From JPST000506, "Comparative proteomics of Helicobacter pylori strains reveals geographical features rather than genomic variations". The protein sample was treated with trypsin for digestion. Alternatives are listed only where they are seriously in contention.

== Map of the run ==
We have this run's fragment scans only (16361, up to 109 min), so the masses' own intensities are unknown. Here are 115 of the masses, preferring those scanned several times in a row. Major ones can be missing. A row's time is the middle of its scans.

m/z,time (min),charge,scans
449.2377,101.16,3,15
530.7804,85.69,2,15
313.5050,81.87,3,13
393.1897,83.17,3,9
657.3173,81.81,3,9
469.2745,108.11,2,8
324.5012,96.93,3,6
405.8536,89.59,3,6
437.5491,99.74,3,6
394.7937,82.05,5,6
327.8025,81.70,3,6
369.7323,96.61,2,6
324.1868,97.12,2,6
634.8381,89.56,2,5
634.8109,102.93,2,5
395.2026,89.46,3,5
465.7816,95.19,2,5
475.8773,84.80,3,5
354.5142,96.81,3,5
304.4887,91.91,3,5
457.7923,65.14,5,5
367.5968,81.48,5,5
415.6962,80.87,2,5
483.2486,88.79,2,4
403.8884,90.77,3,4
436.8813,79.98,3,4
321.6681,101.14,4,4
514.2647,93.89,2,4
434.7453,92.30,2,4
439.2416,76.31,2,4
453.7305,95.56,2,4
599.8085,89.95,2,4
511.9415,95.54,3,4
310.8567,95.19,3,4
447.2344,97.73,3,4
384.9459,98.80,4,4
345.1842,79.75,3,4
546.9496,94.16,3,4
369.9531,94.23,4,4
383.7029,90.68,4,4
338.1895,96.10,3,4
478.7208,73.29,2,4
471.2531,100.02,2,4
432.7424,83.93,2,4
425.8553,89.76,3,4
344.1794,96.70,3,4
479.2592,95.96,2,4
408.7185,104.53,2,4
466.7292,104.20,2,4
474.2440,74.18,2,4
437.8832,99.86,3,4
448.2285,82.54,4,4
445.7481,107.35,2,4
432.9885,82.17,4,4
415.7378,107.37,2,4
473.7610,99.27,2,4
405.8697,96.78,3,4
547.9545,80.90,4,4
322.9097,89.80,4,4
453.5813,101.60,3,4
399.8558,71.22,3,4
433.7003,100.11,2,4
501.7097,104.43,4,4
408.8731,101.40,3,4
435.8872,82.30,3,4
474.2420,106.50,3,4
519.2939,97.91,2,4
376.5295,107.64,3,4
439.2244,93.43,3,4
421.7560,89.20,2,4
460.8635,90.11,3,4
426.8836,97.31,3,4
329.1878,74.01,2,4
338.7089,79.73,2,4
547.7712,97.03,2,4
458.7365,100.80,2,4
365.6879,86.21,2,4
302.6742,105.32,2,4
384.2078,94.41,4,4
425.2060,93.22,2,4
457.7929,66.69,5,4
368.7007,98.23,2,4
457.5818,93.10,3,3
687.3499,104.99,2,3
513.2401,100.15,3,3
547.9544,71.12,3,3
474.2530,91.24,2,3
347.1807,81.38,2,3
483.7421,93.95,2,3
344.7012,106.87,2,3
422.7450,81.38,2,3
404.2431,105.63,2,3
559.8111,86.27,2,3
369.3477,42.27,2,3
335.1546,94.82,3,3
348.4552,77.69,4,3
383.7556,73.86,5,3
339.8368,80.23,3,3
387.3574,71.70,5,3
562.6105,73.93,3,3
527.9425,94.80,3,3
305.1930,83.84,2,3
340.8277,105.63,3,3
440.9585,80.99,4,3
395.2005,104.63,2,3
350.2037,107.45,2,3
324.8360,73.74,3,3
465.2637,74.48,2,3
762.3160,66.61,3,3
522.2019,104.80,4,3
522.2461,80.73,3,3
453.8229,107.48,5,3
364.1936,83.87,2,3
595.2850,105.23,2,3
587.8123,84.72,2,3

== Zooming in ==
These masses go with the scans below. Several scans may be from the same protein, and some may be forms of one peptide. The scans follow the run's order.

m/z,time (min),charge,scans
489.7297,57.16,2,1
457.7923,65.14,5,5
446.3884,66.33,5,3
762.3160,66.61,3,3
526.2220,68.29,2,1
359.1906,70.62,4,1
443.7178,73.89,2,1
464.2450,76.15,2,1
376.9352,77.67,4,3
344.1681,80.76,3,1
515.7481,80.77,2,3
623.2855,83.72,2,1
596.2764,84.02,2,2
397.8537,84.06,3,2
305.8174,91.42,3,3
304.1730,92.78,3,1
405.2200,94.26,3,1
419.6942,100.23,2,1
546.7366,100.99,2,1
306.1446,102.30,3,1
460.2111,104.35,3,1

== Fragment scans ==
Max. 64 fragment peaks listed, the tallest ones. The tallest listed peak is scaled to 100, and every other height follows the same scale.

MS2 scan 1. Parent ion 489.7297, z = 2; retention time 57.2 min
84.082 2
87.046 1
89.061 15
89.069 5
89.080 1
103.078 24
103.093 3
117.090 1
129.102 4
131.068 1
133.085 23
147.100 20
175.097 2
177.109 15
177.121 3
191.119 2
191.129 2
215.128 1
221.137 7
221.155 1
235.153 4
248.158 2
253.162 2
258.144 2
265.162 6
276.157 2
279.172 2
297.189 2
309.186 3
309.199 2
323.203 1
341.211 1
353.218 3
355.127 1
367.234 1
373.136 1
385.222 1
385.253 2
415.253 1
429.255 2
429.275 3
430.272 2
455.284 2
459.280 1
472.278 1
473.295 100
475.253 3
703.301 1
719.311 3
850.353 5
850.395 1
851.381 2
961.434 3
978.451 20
Labelled peaks:
| m/z | ion |
|---|---|
| 276.157 | y2 |
| 475.253 | y4 |
| 719.311 | y6 |
| 850.353 | y7 |
| 703.301 | b6 |
| 129.102 | y1-H2O |
| 258.144 | y2-H2O |
| 978.451 | p |
Likeliest peptide: KMEDQAEK
Estimated probability: 90%
Source protein: Sodium:calcium antiporter (RGC53_02215, A0AAW8XC22)

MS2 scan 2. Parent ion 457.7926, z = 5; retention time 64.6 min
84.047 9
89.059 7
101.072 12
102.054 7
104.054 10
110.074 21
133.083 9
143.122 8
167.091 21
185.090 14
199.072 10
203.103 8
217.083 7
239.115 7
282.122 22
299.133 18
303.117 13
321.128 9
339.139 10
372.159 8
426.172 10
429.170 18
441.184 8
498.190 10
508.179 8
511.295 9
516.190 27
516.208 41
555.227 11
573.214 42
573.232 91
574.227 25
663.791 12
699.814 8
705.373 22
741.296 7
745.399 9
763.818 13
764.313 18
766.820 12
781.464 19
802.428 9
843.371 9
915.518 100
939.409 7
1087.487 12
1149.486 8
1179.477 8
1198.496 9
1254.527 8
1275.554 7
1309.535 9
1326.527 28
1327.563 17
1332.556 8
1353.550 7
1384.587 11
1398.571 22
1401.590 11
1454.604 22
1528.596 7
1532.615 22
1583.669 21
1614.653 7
Labelled peaks: no ion series assigned
Likeliest peptide: unknown

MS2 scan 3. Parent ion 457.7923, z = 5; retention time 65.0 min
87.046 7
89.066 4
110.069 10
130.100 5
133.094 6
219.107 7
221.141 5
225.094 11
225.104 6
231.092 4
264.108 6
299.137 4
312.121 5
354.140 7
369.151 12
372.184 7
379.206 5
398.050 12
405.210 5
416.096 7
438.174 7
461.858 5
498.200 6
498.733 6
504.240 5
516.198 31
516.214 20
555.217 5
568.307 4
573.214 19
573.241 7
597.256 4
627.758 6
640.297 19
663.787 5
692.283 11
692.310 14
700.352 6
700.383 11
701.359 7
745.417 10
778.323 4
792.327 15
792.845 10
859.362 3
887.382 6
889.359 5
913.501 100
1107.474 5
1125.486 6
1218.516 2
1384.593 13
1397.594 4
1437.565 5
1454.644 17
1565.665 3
Labelled peaks:
| m/z | ion |
|---|---|
| 516.198 | y5 |
| 516.214 | y10^2 |
| 231.092 | b2 |
| 887.382 | b7 |
| 1125.486 | b9 |
| 627.758 | b10^2 |
| 692.283 | b11^2 |
| 461.858 | b11^3 |
| 792.327 | b13^2 |
| 354.140 | y3-H2O |
| 498.200 | y5-H2O |
| 597.256 | y6-H2O |
| 299.137 | y6-H2O^2 |
| 1107.474 | b9-H2O |
| 1565.665 | b13-H2O |
| 369.151 | GSHS internal |
| 110.069 | imm. H |
Likeliest peptide: TEHTHSH[Carbamidomethyl]HTEEAESVGSHSE
Estimated probability: 10%
Other contenders: TEH[Carbamidomethyl]THSHHTEEAESVGSHSE (10%); TEHTH[Carbamidomethyl]SHHTEEAESVGSHSE (10%); [Carbamidomethyl]-TEHTHSHHTEEAESVGSHSE (5%)
The fragments leave the site open.
Source protein: Small ribosomal subunit protein bS6 (rpsF, P56013), if the peptide is right

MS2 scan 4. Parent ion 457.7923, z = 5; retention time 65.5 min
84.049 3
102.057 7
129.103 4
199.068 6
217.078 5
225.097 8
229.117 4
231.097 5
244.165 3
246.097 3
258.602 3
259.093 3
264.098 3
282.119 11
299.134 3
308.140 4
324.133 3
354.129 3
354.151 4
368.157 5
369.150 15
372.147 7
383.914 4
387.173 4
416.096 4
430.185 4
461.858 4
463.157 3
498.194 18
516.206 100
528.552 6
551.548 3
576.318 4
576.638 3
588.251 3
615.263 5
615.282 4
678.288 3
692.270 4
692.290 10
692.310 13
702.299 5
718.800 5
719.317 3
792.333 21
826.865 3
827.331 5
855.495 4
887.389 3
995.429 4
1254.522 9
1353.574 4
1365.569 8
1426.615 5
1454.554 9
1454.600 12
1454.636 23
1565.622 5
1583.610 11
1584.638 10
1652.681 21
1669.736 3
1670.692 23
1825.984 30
Labelled peaks:
| m/z | ion |
|---|---|
| 372.147 | y3 |
| 516.206 | y5 |
| 258.602 | y5^2 |
| 615.282 | y6 |
| 308.140 | y6^2 |
| 702.299 | y7 |
| 231.097 | b2 |
| 368.157 | b3 |
| 887.389 | b7 |
| 1254.522 | b10 |
| 692.290 | b11^2 |
| 461.858 | b11^3 |
| 1454.600 | b12 |
| 792.333 | b13^2 |
| 528.552 | b13^3 |
| 1670.692 | b14 |
| 217.078 | y2-H2O |
| 498.194 | y5-H2O |
| 299.134 | y6-H2O^2 |
| 588.251 | b5-H2O |
| 1365.569 | b11-H2O |
| 718.800 | b12-H2O^2 |
| 1565.622 | b13-H2O |
| 1652.681 | b14-H2O |
| 1426.615 | a12 |
| 225.097 | HS internal |
| 259.093 | EE internal |
| 282.119 | SH[Carbamidomethyl] internal |
| 369.150 | GSHS internal |
| 102.057 | imm. E |
Likeliest peptide: TEHTHSH[Carbamidomethyl]HTEEAESVGSHSE
Estimated probability: 35%
Other contenders: TEHTHSHH[Carbamidomethyl]TEEAESVGSHSE (20%); TEHTH[Carbamidomethyl]SHHTEEAESVGSHSE (5%); TEHTHSHHTE[Carbamidomethyl]EAESVGSHSE (5%)
The fragments leave the site open.
Source protein: Small ribosomal subunit protein bS6 (rpsF, P56013), if the peptide is right

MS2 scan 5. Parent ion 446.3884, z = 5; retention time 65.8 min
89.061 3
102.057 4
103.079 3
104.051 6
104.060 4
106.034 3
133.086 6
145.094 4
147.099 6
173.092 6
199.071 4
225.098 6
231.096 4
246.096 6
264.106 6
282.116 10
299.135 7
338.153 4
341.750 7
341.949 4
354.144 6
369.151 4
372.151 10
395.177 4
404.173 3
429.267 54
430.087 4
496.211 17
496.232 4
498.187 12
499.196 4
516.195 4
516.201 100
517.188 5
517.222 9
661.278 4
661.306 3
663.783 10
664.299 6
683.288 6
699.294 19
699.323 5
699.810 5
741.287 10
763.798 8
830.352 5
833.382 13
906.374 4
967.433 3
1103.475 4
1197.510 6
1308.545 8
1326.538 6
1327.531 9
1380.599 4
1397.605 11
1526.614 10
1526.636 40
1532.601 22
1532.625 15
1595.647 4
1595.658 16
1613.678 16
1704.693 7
Labelled peaks:
| m/z | ion |
|---|---|
| 372.151 | y3 |
| 516.201 | y5 |
| 231.096 | b2 |
| 830.352 | b7 |
| 1197.510 | b10 |
| 1326.538 | b11 |
| 663.783 | b11^2 |
| 1397.605 | b12 |
| 699.294 | b12^2 |
| 1526.636 | b13 |
| 1613.678 | b14 |
| 354.144 | y3-H2O |
| 498.187 | y5-H2O |
| 299.135 | y6-H2O^2 |
| 338.153 | b6-H2O^2 |
| 1308.545 | b11-H2O |
| 1595.647 | b14-H2O |
| 225.098 | HS internal |
| 369.151 | GSHS internal |
| 1327.531 | b11 13C |
Likeliest peptide: TEHTHSHHTEEAESVGSHSE
Estimated probability: 90%
Source protein: Small ribosomal subunit protein bS6 (rpsF, P56013)

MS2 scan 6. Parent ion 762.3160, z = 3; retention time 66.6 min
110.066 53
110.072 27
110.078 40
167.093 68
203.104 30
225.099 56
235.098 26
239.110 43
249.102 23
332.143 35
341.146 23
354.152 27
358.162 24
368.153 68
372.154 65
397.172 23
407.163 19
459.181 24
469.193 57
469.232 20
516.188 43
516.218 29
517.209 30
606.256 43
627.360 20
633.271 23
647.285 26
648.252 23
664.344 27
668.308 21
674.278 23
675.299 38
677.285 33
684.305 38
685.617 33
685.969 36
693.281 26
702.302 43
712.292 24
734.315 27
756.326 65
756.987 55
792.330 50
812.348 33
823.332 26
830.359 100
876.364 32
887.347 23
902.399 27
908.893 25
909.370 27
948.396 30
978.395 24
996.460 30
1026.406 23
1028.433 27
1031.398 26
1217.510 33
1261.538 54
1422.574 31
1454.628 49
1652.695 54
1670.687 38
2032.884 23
Labelled peaks:
| m/z | ion |
|---|---|
| 372.154 | y3 |
| 459.181 | y4 |
| 702.302 | y7 |
| 902.399 | y9 |
| 516.218 | y10^2 |
| 1261.538 | y12 |
| 908.893 | y16^2 |
| 368.153 | b3 |
| 606.256 | b5 |
| 830.359 | b7 |
| 1454.628 | b12 |
| 792.330 | b13^2 |
| 1670.687 | b14 |
| 684.305 | y7-H2O |
| 812.348 | b7-H2O |
| 1652.695 | b14-H2O |
| 876.364 | b15-H2O^2 |
| 948.396 | b17-H2O^2 |
| 2032.884 | b18-H2O |
| 203.104 | a2 |
| 756.326 | p-H2O^3 |
| 225.099 | HS internal |
| 110.072 | imm. H |
Likeliest peptide: TEHTHSHH[Carbamidomethyl]TEEAESVGSHSE
Estimated probability: 35%
Other contenders: TEHTHSHHTE[Carbamidomethyl]EAESVGSHSE (20%); TEHTHSHHTEE[Carbamidomethyl]AESVGSHSE (15%)
The fragments leave the site open.
Source protein: Small ribosomal subunit protein bS6 (rpsF, P56013), if the peptide is right

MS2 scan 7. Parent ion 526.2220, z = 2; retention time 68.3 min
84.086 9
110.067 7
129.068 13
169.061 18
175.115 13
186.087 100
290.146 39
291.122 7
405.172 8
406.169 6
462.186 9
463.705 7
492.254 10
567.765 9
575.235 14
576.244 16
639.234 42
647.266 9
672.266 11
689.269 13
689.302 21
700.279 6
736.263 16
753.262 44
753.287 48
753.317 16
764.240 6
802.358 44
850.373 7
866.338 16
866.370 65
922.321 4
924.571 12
Labelled peaks:
| m/z | ion |
|---|---|
| 290.146 | y2 |
| 405.172 | y3 |
| 639.234 | y5 |
| 753.287 | y6 |
| 866.370 | y7 |
| 186.087 | b2 |
| 736.263 | y6-NH3 |
| 169.061 | b2-NH3 |
Likeliest peptide: GQINSM[Oxidation]DDR
Estimated probability: 99%
Source protein: Elongation factor G (fusA, P56002)

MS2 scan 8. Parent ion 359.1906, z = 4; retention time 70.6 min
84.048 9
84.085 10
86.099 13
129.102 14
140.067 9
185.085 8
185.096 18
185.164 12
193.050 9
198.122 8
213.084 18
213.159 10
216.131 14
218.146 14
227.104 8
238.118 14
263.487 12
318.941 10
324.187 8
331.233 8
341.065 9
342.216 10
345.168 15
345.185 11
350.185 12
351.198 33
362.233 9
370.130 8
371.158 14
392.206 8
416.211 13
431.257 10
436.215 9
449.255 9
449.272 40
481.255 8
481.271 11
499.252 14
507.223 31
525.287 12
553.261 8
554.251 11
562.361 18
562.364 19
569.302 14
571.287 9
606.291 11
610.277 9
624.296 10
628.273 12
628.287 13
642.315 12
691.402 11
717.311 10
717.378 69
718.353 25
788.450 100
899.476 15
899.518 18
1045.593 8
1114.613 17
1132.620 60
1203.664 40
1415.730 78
Labelled peaks:
| m/z | ion |
|---|---|
| 449.272 | y4 |
| 562.361 | y5 |
| 691.402 | y6 |
| 788.450 | y7 |
| 263.487 | y7^3 |
| 1045.593 | y9 |
| 1132.620 | y10 |
| 1203.664 | y11 |
| 129.102 | y1-H2O |
| 431.257 | y4-H2O |
| 216.131 | y4-H2O^2 |
| 899.476 | y8-H2O |
| 1114.613 | y10-H2O |
| 213.084 | b2-H2O |
| 371.158 | b4-H2O |
| 499.252 | b5-H2O |
| 628.287 | b6-H2O |
| 717.378 | p^2 |
| 86.099 | imm. L/I |
Likeliest peptide: ETASKEPEISSKK
Estimated probability: 99%
Source protein: a variant or close relative of Sodium:calcium antiporter (RGC53_02215, A0AAW8XC22)

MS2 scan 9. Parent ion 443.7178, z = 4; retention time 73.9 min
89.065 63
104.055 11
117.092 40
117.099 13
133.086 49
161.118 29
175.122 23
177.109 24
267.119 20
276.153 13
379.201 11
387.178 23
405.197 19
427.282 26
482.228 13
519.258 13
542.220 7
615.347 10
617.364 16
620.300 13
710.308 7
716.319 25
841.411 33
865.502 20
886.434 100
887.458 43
Labelled peaks: no ion series assigned
Likeliest peptide: unassigned

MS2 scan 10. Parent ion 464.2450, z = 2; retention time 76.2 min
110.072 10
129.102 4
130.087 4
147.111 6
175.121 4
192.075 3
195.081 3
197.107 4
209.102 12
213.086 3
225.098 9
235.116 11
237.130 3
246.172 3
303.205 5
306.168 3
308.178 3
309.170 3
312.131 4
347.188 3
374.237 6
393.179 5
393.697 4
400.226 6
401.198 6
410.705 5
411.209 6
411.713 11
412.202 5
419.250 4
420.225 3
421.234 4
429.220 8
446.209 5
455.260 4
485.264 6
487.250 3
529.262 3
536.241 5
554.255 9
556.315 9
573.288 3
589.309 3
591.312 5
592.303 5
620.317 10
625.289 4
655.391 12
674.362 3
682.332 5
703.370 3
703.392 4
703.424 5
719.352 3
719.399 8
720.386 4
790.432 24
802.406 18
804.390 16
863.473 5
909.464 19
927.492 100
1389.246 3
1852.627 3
Labelled peaks:
| m/z | ion |
|---|---|
| 147.111 | y1 |
| 303.205 | y3 |
| 374.237 | y4 |
| 703.392 | y7 |
| 790.432 | y8 |
| 225.098 | b2 |
| 312.131 | b3 |
| 554.255 | b5 |
| 625.289 | b6 |
| 129.102 | y1-H2O |
| 130.087 | y1-NH3 |
| 485.264 | y5-H2O |
| 536.241 | b5-H2O |
| 197.107 | a2 |
| 927.492 | p |
| 401.198 | SIEA internal |
| 110.072 | imm. H |
Likeliest peptide: HSSIEAGVK
Estimated probability: 99%
Source protein: Outer membrane protein (EGM89_02955, A0AB74KRL0)

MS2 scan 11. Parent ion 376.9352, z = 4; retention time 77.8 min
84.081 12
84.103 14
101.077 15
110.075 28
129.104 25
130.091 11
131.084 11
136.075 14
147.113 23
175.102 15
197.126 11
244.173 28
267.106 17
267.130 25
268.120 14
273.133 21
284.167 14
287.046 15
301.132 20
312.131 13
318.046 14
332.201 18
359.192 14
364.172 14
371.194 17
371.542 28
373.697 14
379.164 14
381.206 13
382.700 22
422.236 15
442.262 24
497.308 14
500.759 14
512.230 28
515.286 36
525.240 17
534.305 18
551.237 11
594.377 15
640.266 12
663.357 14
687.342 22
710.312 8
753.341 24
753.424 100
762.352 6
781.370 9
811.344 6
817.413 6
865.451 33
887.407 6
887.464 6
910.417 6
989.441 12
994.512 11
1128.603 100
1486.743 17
Labelled peaks:
| m/z | ion |
|---|---|
| 147.113 | y1 |
| 284.167 | y2 |
| 534.305 | y4 |
| 663.357 | y5 |
| 382.700 | y6^2 |
| 865.451 | y7 |
| 301.132 | b2 |
| 512.230 | b4 |
| 129.104 | y1-H2O |
| 373.697 | y6-H2O^2 |
| 312.131 | b5-NH3^2 |
| 273.133 | a2 |
| 84.081 | imm. K-NH3 |
| 136.075 | imm. Y |
Likeliest peptide: HYPNQTTELHHK
Estimated probability: 98%
Source protein: Endonuclease III (pdg, A0AAD1DBK6)

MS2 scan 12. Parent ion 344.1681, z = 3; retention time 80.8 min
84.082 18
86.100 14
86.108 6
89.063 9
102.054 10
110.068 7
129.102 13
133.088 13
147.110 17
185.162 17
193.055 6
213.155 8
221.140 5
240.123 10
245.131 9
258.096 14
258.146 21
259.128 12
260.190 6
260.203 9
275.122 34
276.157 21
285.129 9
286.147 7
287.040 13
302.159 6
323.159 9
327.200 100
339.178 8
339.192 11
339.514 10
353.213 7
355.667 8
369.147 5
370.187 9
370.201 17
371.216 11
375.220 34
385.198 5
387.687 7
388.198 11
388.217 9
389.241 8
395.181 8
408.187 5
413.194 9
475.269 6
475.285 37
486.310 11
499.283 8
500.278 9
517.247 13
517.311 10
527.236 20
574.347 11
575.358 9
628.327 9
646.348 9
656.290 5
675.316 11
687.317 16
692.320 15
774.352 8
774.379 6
Labelled peaks:
| m/z | ion |
|---|---|
| 147.110 | y1 |
| 276.157 | y2 |
| 375.220 | y3 |
| 285.129 | b2 |
| 413.194 | b3 |
| 527.236 | b4 |
| 656.290 | b5 |
| 129.102 | y1-H2O |
| 258.146 | y2-H2O |
| 259.128 | y2-NH3 |
| 395.181 | b3-H2O |
| 385.198 | a3 |
| 84.082 | imm. K-NH3 |
| 102.054 | imm. E |
Likeliest peptide: HFQNEVEK
Estimated probability: 98%
Source protein: Glycolate oxidase subunit GlcD (glcD, A0AAE7P5E9)

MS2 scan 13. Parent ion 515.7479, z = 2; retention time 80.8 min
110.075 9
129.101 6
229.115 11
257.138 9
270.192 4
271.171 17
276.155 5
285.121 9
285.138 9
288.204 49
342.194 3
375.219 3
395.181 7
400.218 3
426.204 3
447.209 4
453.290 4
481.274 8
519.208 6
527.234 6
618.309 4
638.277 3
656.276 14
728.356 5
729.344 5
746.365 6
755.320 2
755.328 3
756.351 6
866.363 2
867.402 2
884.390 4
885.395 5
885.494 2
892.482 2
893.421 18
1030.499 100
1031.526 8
Same neutral mass as scan 12, in a different charge state and at about the same time. The peaks in common include that scan's b4, b5, y2 and y3.
Labelled peaks:
| m/z | ion |
|---|---|
| 276.155 | y2 |
| 375.219 | y3 |
| 618.309 | y5 |
| 746.365 | y6 |
| 893.421 | y7 |
| 285.138 | b2 |
| 527.234 | b4 |
| 656.276 | b5 |
| 884.390 | b7 |
| 129.101 | y1-H2O |
| 728.356 | y6-H2O |
| 729.344 | y6-NH3 |
| 395.181 | b3-H2O |
| 638.277 | b5-H2O |
| 866.363 | b7-H2O |
| 257.138 | a2 |
| 885.395 | b7 13C |
Likeliest peptide: HFQNEVEK
Estimated probability: 99%
Source protein: Glycolate oxidase subunit GlcD (glcD, A0AAE7P5E9)

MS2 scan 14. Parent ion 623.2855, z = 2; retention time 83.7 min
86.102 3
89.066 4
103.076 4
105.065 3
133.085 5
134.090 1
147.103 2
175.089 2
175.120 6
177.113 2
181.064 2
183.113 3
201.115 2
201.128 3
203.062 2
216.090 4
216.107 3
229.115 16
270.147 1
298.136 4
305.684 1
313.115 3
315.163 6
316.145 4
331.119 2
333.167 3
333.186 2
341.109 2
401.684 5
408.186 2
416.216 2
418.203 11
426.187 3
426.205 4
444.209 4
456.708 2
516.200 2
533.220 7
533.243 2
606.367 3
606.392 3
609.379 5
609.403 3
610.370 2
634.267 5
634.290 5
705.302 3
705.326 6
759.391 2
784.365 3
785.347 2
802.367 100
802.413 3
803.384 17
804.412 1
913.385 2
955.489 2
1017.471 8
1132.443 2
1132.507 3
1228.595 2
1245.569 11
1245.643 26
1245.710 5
Labelled peaks:
| m/z | ion |
|---|---|
| 175.120 | y1 |
| 418.203 | y3 |
| 634.290 | y5 |
| 705.326 | y6 |
| 802.367 | y7 |
| 401.684 | y7^2 |
| 1017.471 | y9 |
| 1132.507 | y10 |
| 229.115 | b2 |
| 316.145 | b3 |
| 444.209 | b4 |
| 516.200 | y4-NH3 |
| 784.365 | y7-H2O |
| 785.347 | y7-NH3 |
| 913.385 | y8-NH3 |
| 456.708 | y8-H2O^2 |
| 298.136 | b3-H2O |
| 426.205 | b4-H2O |
| 416.216 | a4 |
| 1245.569 | p |
| 270.147 | PAT internal |
Likeliest peptide: LDSQPATDQDR
Estimated probability: 99%
Source protein: Outer membrane beta-barrel protein HofF (hofF, A0AB37V2W3)

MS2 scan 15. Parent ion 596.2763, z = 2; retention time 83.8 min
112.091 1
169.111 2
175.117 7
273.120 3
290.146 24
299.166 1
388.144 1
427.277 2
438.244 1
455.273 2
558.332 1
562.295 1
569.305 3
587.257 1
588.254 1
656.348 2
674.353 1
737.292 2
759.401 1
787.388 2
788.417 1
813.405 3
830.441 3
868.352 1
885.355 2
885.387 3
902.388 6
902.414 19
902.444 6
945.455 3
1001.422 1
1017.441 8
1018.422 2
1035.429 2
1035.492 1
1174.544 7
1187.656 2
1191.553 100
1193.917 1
Labelled peaks:
| m/z | ion |
|---|---|
| 175.117 | y1 |
| 290.146 | y2 |
| 737.292 | y6 |
| 455.273 | b4 |
| 656.348 | b6 |
| 787.388 | b7 |
| 902.414 | b8 |
| 1017.441 | b9 |
| 273.120 | y2-NH3 |
| 388.144 | y3-NH3 |
| 1018.422 | y9-NH3 |
| 438.244 | b4-NH3 |
| 885.387 | b8-NH3 |
| 427.277 | a4 |
| 1191.553 | p |
Likeliest peptide: RGQINSMDDR
Estimated probability: 99%
Source protein: Elongation factor G (fusA, P56002)

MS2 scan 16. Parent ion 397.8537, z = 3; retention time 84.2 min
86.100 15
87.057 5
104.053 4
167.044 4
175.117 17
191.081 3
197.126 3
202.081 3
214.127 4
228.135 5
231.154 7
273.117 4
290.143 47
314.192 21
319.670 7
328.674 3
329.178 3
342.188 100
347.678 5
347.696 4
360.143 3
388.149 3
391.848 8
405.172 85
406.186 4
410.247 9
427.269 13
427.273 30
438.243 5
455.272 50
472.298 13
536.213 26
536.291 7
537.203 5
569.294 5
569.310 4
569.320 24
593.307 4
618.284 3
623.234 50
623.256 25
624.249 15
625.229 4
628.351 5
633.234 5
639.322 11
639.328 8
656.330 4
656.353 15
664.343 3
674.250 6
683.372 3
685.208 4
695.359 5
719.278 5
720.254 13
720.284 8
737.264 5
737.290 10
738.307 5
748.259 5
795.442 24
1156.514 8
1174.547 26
The same neutral mass as scan 15, at another charge and at about the same time. Shared peaks include that scan's b4, b6, y1, y2 and y6.
Labelled peaks:
| m/z | ion |
|---|---|
| 175.117 | y1 |
| 290.143 | y2 |
| 405.172 | y3 |
| 536.213 | y4 |
| 623.234 | y5 |
| 737.290 | y6 |
| 214.127 | b2 |
| 342.188 | b3 |
| 455.272 | b4 |
| 569.320 | b5 |
| 656.353 | b6 |
| 328.674 | b6^2 |
| 273.117 | y2-NH3 |
| 388.149 | y3-NH3 |
| 719.278 | y6-H2O |
| 720.254 | y6-NH3 |
| 360.143 | y6-H2O^2 |
| 438.243 | b4-NH3 |
| 639.322 | b6-NH3 |
| 319.670 | b6-H2O^2 |
| 314.192 | a3 |
| 427.273 | a4 |
| 628.351 | a6 |
| 391.848 | p-H2O^3 |
| 202.081 | NS internal |
| 228.135 | IN internal |
| 87.057 | imm. N |
| 104.053 | imm. M |
Likeliest peptide: RGQINSMDDR
Estimated probability: 99%
Source protein: Elongation factor G (fusA, P56002)

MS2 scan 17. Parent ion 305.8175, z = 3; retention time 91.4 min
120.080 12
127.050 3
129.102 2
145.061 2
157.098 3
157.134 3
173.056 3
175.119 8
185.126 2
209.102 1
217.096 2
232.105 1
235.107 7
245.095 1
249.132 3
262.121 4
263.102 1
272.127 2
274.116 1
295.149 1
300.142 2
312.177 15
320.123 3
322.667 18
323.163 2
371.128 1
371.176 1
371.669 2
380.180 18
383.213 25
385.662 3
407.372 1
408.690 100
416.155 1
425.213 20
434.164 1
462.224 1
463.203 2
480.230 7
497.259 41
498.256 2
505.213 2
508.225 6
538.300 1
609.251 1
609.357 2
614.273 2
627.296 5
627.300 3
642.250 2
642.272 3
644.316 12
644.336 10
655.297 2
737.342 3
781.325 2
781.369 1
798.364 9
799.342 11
Labelled peaks:
| m/z | ion |
|---|---|
| 175.119 | y1 |
| 312.177 | y2 |
| 383.213 | y3 |
| 497.259 | y4 |
| 249.132 | y4^2 |
| 644.336 | y5 |
| 322.667 | y5^2 |
| 380.180 | y6^2 |
| 408.690 | y7^2 |
| 157.098 | b2 |
| 272.127 | b3 |
| 371.176 | b7^2 |
| 295.149 | y2-NH3 |
| 480.230 | y4-NH3 |
| 627.300 | y5-NH3 |
| 371.669 | y6-NH3^2 |
| 798.364 | y7-H2O |
| 799.342 | y7-NH3 |
| 129.102 | a2 |
| 300.142 | p-NH3^3 |
| 145.061 | GD-CO internal |
| 173.056 | GD internal |
| 209.102 | AH internal |
| 235.107 | DF-CO internal |
| 262.121 | FN internal |
| 263.102 | DF internal |
| 320.123 | GDF internal |
| 434.164 | GDFN internal |
| 120.080 | imm. F |
Likeliest peptide: VGDFNAHR
Estimated probability: 99%
Source protein: Large ribosomal subunit protein bL17 (rplQ, P56042)

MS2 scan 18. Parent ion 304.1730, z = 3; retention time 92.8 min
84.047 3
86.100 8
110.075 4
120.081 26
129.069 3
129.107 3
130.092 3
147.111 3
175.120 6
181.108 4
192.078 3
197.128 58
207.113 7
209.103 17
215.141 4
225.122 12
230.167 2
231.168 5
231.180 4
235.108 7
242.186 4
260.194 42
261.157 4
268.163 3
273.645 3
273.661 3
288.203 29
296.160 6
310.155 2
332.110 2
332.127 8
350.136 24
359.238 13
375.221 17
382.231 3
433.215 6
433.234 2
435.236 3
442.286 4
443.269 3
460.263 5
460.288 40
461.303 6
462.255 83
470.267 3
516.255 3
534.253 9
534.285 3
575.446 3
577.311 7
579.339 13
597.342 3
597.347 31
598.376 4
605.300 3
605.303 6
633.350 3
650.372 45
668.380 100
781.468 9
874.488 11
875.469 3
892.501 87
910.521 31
Labelled peaks:
| m/z | ion |
|---|---|
| 175.120 | y1 |
| 288.203 | y2 |
| 359.238 | y3 |
| 460.288 | y4 |
| 597.347 | y5 |
| 668.380 | y6 |
| 781.468 | y7 |
| 579.339 | y5-H2O |
| 650.372 | y6-H2O |
| 382.231 | y7-H2O^2 |
| 225.122 | b2-H2O |
| 296.160 | b3-H2O |
| 433.215 | b4-H2O |
| 605.303 | b6-H2O |
| 215.141 | a2 |
Likeliest peptide: ELAHTAIR
Estimated probability: 99%
Source protein: Cysteine desulfurase IscS (iscS, Q9ZML2)

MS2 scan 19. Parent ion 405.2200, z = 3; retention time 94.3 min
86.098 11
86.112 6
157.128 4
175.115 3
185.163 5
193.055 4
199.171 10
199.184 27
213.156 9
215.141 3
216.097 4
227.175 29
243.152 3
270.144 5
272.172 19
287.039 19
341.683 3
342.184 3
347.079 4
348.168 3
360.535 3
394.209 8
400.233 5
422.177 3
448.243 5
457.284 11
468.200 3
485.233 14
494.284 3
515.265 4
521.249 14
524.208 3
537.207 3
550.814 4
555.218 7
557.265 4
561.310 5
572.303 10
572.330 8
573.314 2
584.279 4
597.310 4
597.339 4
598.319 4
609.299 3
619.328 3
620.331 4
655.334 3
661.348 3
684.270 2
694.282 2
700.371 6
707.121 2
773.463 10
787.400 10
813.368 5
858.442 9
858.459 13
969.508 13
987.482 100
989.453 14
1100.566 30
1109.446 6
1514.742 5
Labelled peaks:
| m/z | ion |
|---|---|
| 272.172 | y2 |
| 457.284 | y4 |
| 700.371 | y6 |
| 787.400 | y7 |
| 394.209 | y7^2 |
| 858.442 | y8 |
| 987.482 | y9 |
| 1100.566 | y10 |
| 227.175 | b2 |
| 341.683 | y6-H2O^2 |
| 485.233 | y9-H2O^2 |
| 199.184 | a2 |
| 216.097 | SQ internal |
| 86.098 | imm. L/I |
Likeliest peptide: LLEASQDGKPR
Estimated probability: 99%
Source protein: Flagellar hook protein FlgE (HGK51_04410, A0ABD7CCG7)

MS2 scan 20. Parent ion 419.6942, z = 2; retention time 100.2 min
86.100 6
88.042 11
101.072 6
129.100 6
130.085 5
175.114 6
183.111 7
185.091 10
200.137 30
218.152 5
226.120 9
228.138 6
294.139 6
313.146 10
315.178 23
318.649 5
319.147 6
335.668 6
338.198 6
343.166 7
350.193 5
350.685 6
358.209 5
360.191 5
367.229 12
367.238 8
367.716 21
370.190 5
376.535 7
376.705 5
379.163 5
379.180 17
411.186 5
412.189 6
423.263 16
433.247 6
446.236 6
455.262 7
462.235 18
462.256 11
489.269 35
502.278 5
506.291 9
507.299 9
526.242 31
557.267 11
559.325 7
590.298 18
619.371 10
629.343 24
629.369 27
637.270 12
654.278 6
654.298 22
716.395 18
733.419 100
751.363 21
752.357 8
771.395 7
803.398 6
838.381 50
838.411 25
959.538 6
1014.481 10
Labelled peaks:
| m/z | ion |
|---|---|
| 379.180 | y3 |
| 526.242 | y4 |
| 654.298 | y5 |
| 751.363 | y6 |
| 185.091 | b2 |
| 313.146 | b3 |
| 315.178 | y3-CH4SO |
| 590.298 | y5-CH4SO |
| 637.270 | y5-NH3 |
| 319.147 | y5-NH3^2 |
| 411.186 | p-NH3^2 |
| 838.381 | p |
Likeliest peptide: SPQFGM[Oxidation]R
Estimated probability: 98%
Source protein: Uncharacterized protein (BIZ48_00040, A0A086RS75)

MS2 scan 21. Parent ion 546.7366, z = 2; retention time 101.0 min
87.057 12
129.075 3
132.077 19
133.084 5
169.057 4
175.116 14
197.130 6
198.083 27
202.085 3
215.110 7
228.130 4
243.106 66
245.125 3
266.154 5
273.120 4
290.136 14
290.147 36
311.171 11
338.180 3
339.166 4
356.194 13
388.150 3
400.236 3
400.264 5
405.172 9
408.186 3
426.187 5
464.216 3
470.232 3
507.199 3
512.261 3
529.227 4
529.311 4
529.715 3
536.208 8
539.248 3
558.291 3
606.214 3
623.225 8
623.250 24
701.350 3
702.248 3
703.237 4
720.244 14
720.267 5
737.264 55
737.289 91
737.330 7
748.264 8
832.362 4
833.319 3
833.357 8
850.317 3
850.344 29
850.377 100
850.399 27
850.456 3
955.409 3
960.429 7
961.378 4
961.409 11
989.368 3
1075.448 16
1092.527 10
Relative to scan 15, the neutral mass is about 99.08 Da lighter. The peaks in common include that scan's y1, y2 and y6. Shifted by that mass: that scan's b4 to 356.194 (b3 here).
Labelled peaks:
| m/z | ion |
|---|---|
| 175.116 | y1 |
| 290.147 | y2 |
| 405.172 | y3 |
| 536.208 | y4 |
| 623.250 | y5 |
| 737.289 | y6 |
| 850.377 | y7 |
| 243.106 | b2 |
| 356.194 | b3 |
| 470.232 | b4 |
| 273.120 | y2-NH3 |
| 388.150 | y3-NH3 |
| 606.214 | y5-NH3 |
| 720.267 | y6-NH3 |
| 832.362 | y7-H2O |
| 833.357 | y7-NH3 |
| 960.429 | y8-H2O |
| 961.409 | y8-NH3 |
| 338.180 | b3-H2O |
| 339.166 | b3-NH3 |
| 539.248 | b5-H2O |
| 87.057 | a1 |
| 215.110 | a2 |
Likeliest peptide: [Carbamidomethyl]-GQINSMDDR
Estimated probability: 70%
Source protein: Elongation factor G (fusA, P56002), if the peptide is right

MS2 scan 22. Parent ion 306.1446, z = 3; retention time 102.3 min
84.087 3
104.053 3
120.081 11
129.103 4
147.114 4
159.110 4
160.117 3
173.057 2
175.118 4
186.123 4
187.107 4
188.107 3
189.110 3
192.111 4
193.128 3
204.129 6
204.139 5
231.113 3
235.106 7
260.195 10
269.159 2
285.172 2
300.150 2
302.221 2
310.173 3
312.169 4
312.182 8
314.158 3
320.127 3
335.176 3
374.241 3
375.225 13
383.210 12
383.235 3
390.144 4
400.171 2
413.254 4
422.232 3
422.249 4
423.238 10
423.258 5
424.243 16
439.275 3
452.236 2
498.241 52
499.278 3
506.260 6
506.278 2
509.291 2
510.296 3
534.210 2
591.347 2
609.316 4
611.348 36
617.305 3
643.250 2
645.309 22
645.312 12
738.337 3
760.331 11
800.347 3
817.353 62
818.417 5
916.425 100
Relative to scan 17, this peptide measures about 0.98 Da heavier. Recurring here: that scan's y1, y2 and y3. Shifted by that mass: scan 17's y4 to 498.241, y5 to 645.309.
Labelled peaks:
| m/z | ion |
|---|---|
| 175.118 | y1 |
| 312.182 | y2 |
| 383.210 | y3 |
| 192.111 | y3^2 |
| 498.241 | y4 |
| 645.309 | y5 |
| 760.331 | y6 |
| 817.353 | y7 |
| 534.210 | b5 |
| 800.347 | y7-NH3 |
| 400.171 | y7-H2O^2 |
| 129.103 | a2 |
| 300.150 | p-H2O^3 |
| 916.425 | p |
| 120.081 | imm. F |
Likeliest peptide: VGDFN[Deamidated]AHR
Estimated probability: 99%
Source protein: Large ribosomal subunit protein bL17 (rplQ, P56042)

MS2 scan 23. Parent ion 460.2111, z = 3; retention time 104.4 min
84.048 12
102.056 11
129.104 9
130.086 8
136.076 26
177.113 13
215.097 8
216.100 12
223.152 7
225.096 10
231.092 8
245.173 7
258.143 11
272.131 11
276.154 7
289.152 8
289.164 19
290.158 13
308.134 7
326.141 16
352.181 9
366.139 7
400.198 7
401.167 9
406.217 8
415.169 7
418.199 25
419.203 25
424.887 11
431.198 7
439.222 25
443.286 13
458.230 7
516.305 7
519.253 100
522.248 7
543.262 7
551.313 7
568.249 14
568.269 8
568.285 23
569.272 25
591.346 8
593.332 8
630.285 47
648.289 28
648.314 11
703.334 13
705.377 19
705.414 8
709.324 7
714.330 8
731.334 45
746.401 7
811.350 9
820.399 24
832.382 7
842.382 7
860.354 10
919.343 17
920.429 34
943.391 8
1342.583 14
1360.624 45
Labelled peaks:
| m/z | ion |
|---|---|
| 289.164 | y2 |
| 418.199 | y3 |
| 519.253 | y4 |
| 648.289 | y5 |
| 811.350 | y6 |
| 326.141 | b3 |
| 439.222 | b4 |
| 568.269 | b5 |
| 731.334 | b6 |
| 860.354 | b7 |
| 272.131 | y2-NH3 |
| 400.198 | y3-H2O |
| 401.167 | y3-NH3 |
| 630.285 | y5-H2O |
| 308.134 | b3-H2O |
| 842.382 | b7-H2O |
| 943.391 | b8-H2O |
| 703.334 | a6 |
| 102.056 | imm. E |
| 136.076 | imm. Y |
Likeliest peptide: TSHIEYETENR
Estimated probability: 99%
Source protein: Elongation factor Tu (tuf, P56003)

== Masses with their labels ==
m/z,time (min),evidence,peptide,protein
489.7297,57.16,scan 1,KMEDQAEK,Sodium:calcium antiporter (A0AAW8XC22)
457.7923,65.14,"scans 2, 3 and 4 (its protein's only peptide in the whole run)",TEHTHSH[Carbamidomethyl]HTEEAESVGSHSE (only a guess),"rpsF, if the peptide is right (rests on one peptide)"
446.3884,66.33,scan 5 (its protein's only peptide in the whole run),TEHTHSHHTEEAESVGSHSE,rpsF (rests on one peptide)
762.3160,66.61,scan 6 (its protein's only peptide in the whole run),TEHTHSHH[Carbamidomethyl]TEEAESVGSHSE (only a guess),"rpsF, if the peptide is right (rests on one peptide)"
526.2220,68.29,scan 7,GQINSM[Oxidation]DDR,fusA
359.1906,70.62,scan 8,ETASKEPEISSKK,a variant or close relative of Sodium:calcium antiporter (A0AAW8XC22)
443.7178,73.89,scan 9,unknown,-
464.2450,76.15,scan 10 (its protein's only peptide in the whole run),HSSIEAGVK,Outer membrane protein (A0AB74KRL0) (rests on one peptide)
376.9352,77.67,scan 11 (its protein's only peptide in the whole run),HYPNQTTELHHK,pdg (rests on one peptide)
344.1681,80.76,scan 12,HFQNEVEK,glcD
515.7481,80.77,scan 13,HFQNEVEK,glcD
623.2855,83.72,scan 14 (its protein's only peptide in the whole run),LDSQPATDQDR,hofF (rests on one peptide)
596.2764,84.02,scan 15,RGQINSMDDR,fusA
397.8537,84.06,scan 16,RGQINSMDDR,fusA
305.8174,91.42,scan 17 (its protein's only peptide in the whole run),VGDFNAHR,rplQ (rests on one peptide)
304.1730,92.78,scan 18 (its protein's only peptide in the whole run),ELAHTAIR,iscS (rests on one peptide)
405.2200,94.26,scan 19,LLEASQDGKPR,Flagellar hook protein FlgE (A0ABD7CCG7)
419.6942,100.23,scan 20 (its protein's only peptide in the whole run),SPQFGM[Oxidation]R,Uncharacterized protein (A0A086RS75) (rests on one peptide)
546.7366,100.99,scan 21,[Carbamidomethyl]-GQINSMDDR (uncertain),"fusA, if the peptide is right"
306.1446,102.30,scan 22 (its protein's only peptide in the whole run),VGDFN[Deamidated]AHR,rplQ (rests on one peptide)
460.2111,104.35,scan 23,TSHIEYETENR,tuf

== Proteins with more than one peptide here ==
- Scans 1 and 8: 2 peptides of Sodium:calcium antiporter (RGC53_02215, A0AAW8XC22) or of its close relatives.
- Scans 7, 15 and 16: 2 peptides of Elongation factor G (fusA, P56002). These scans cover residues 627-636 of its 692 residues. Scan 21 may belong here too.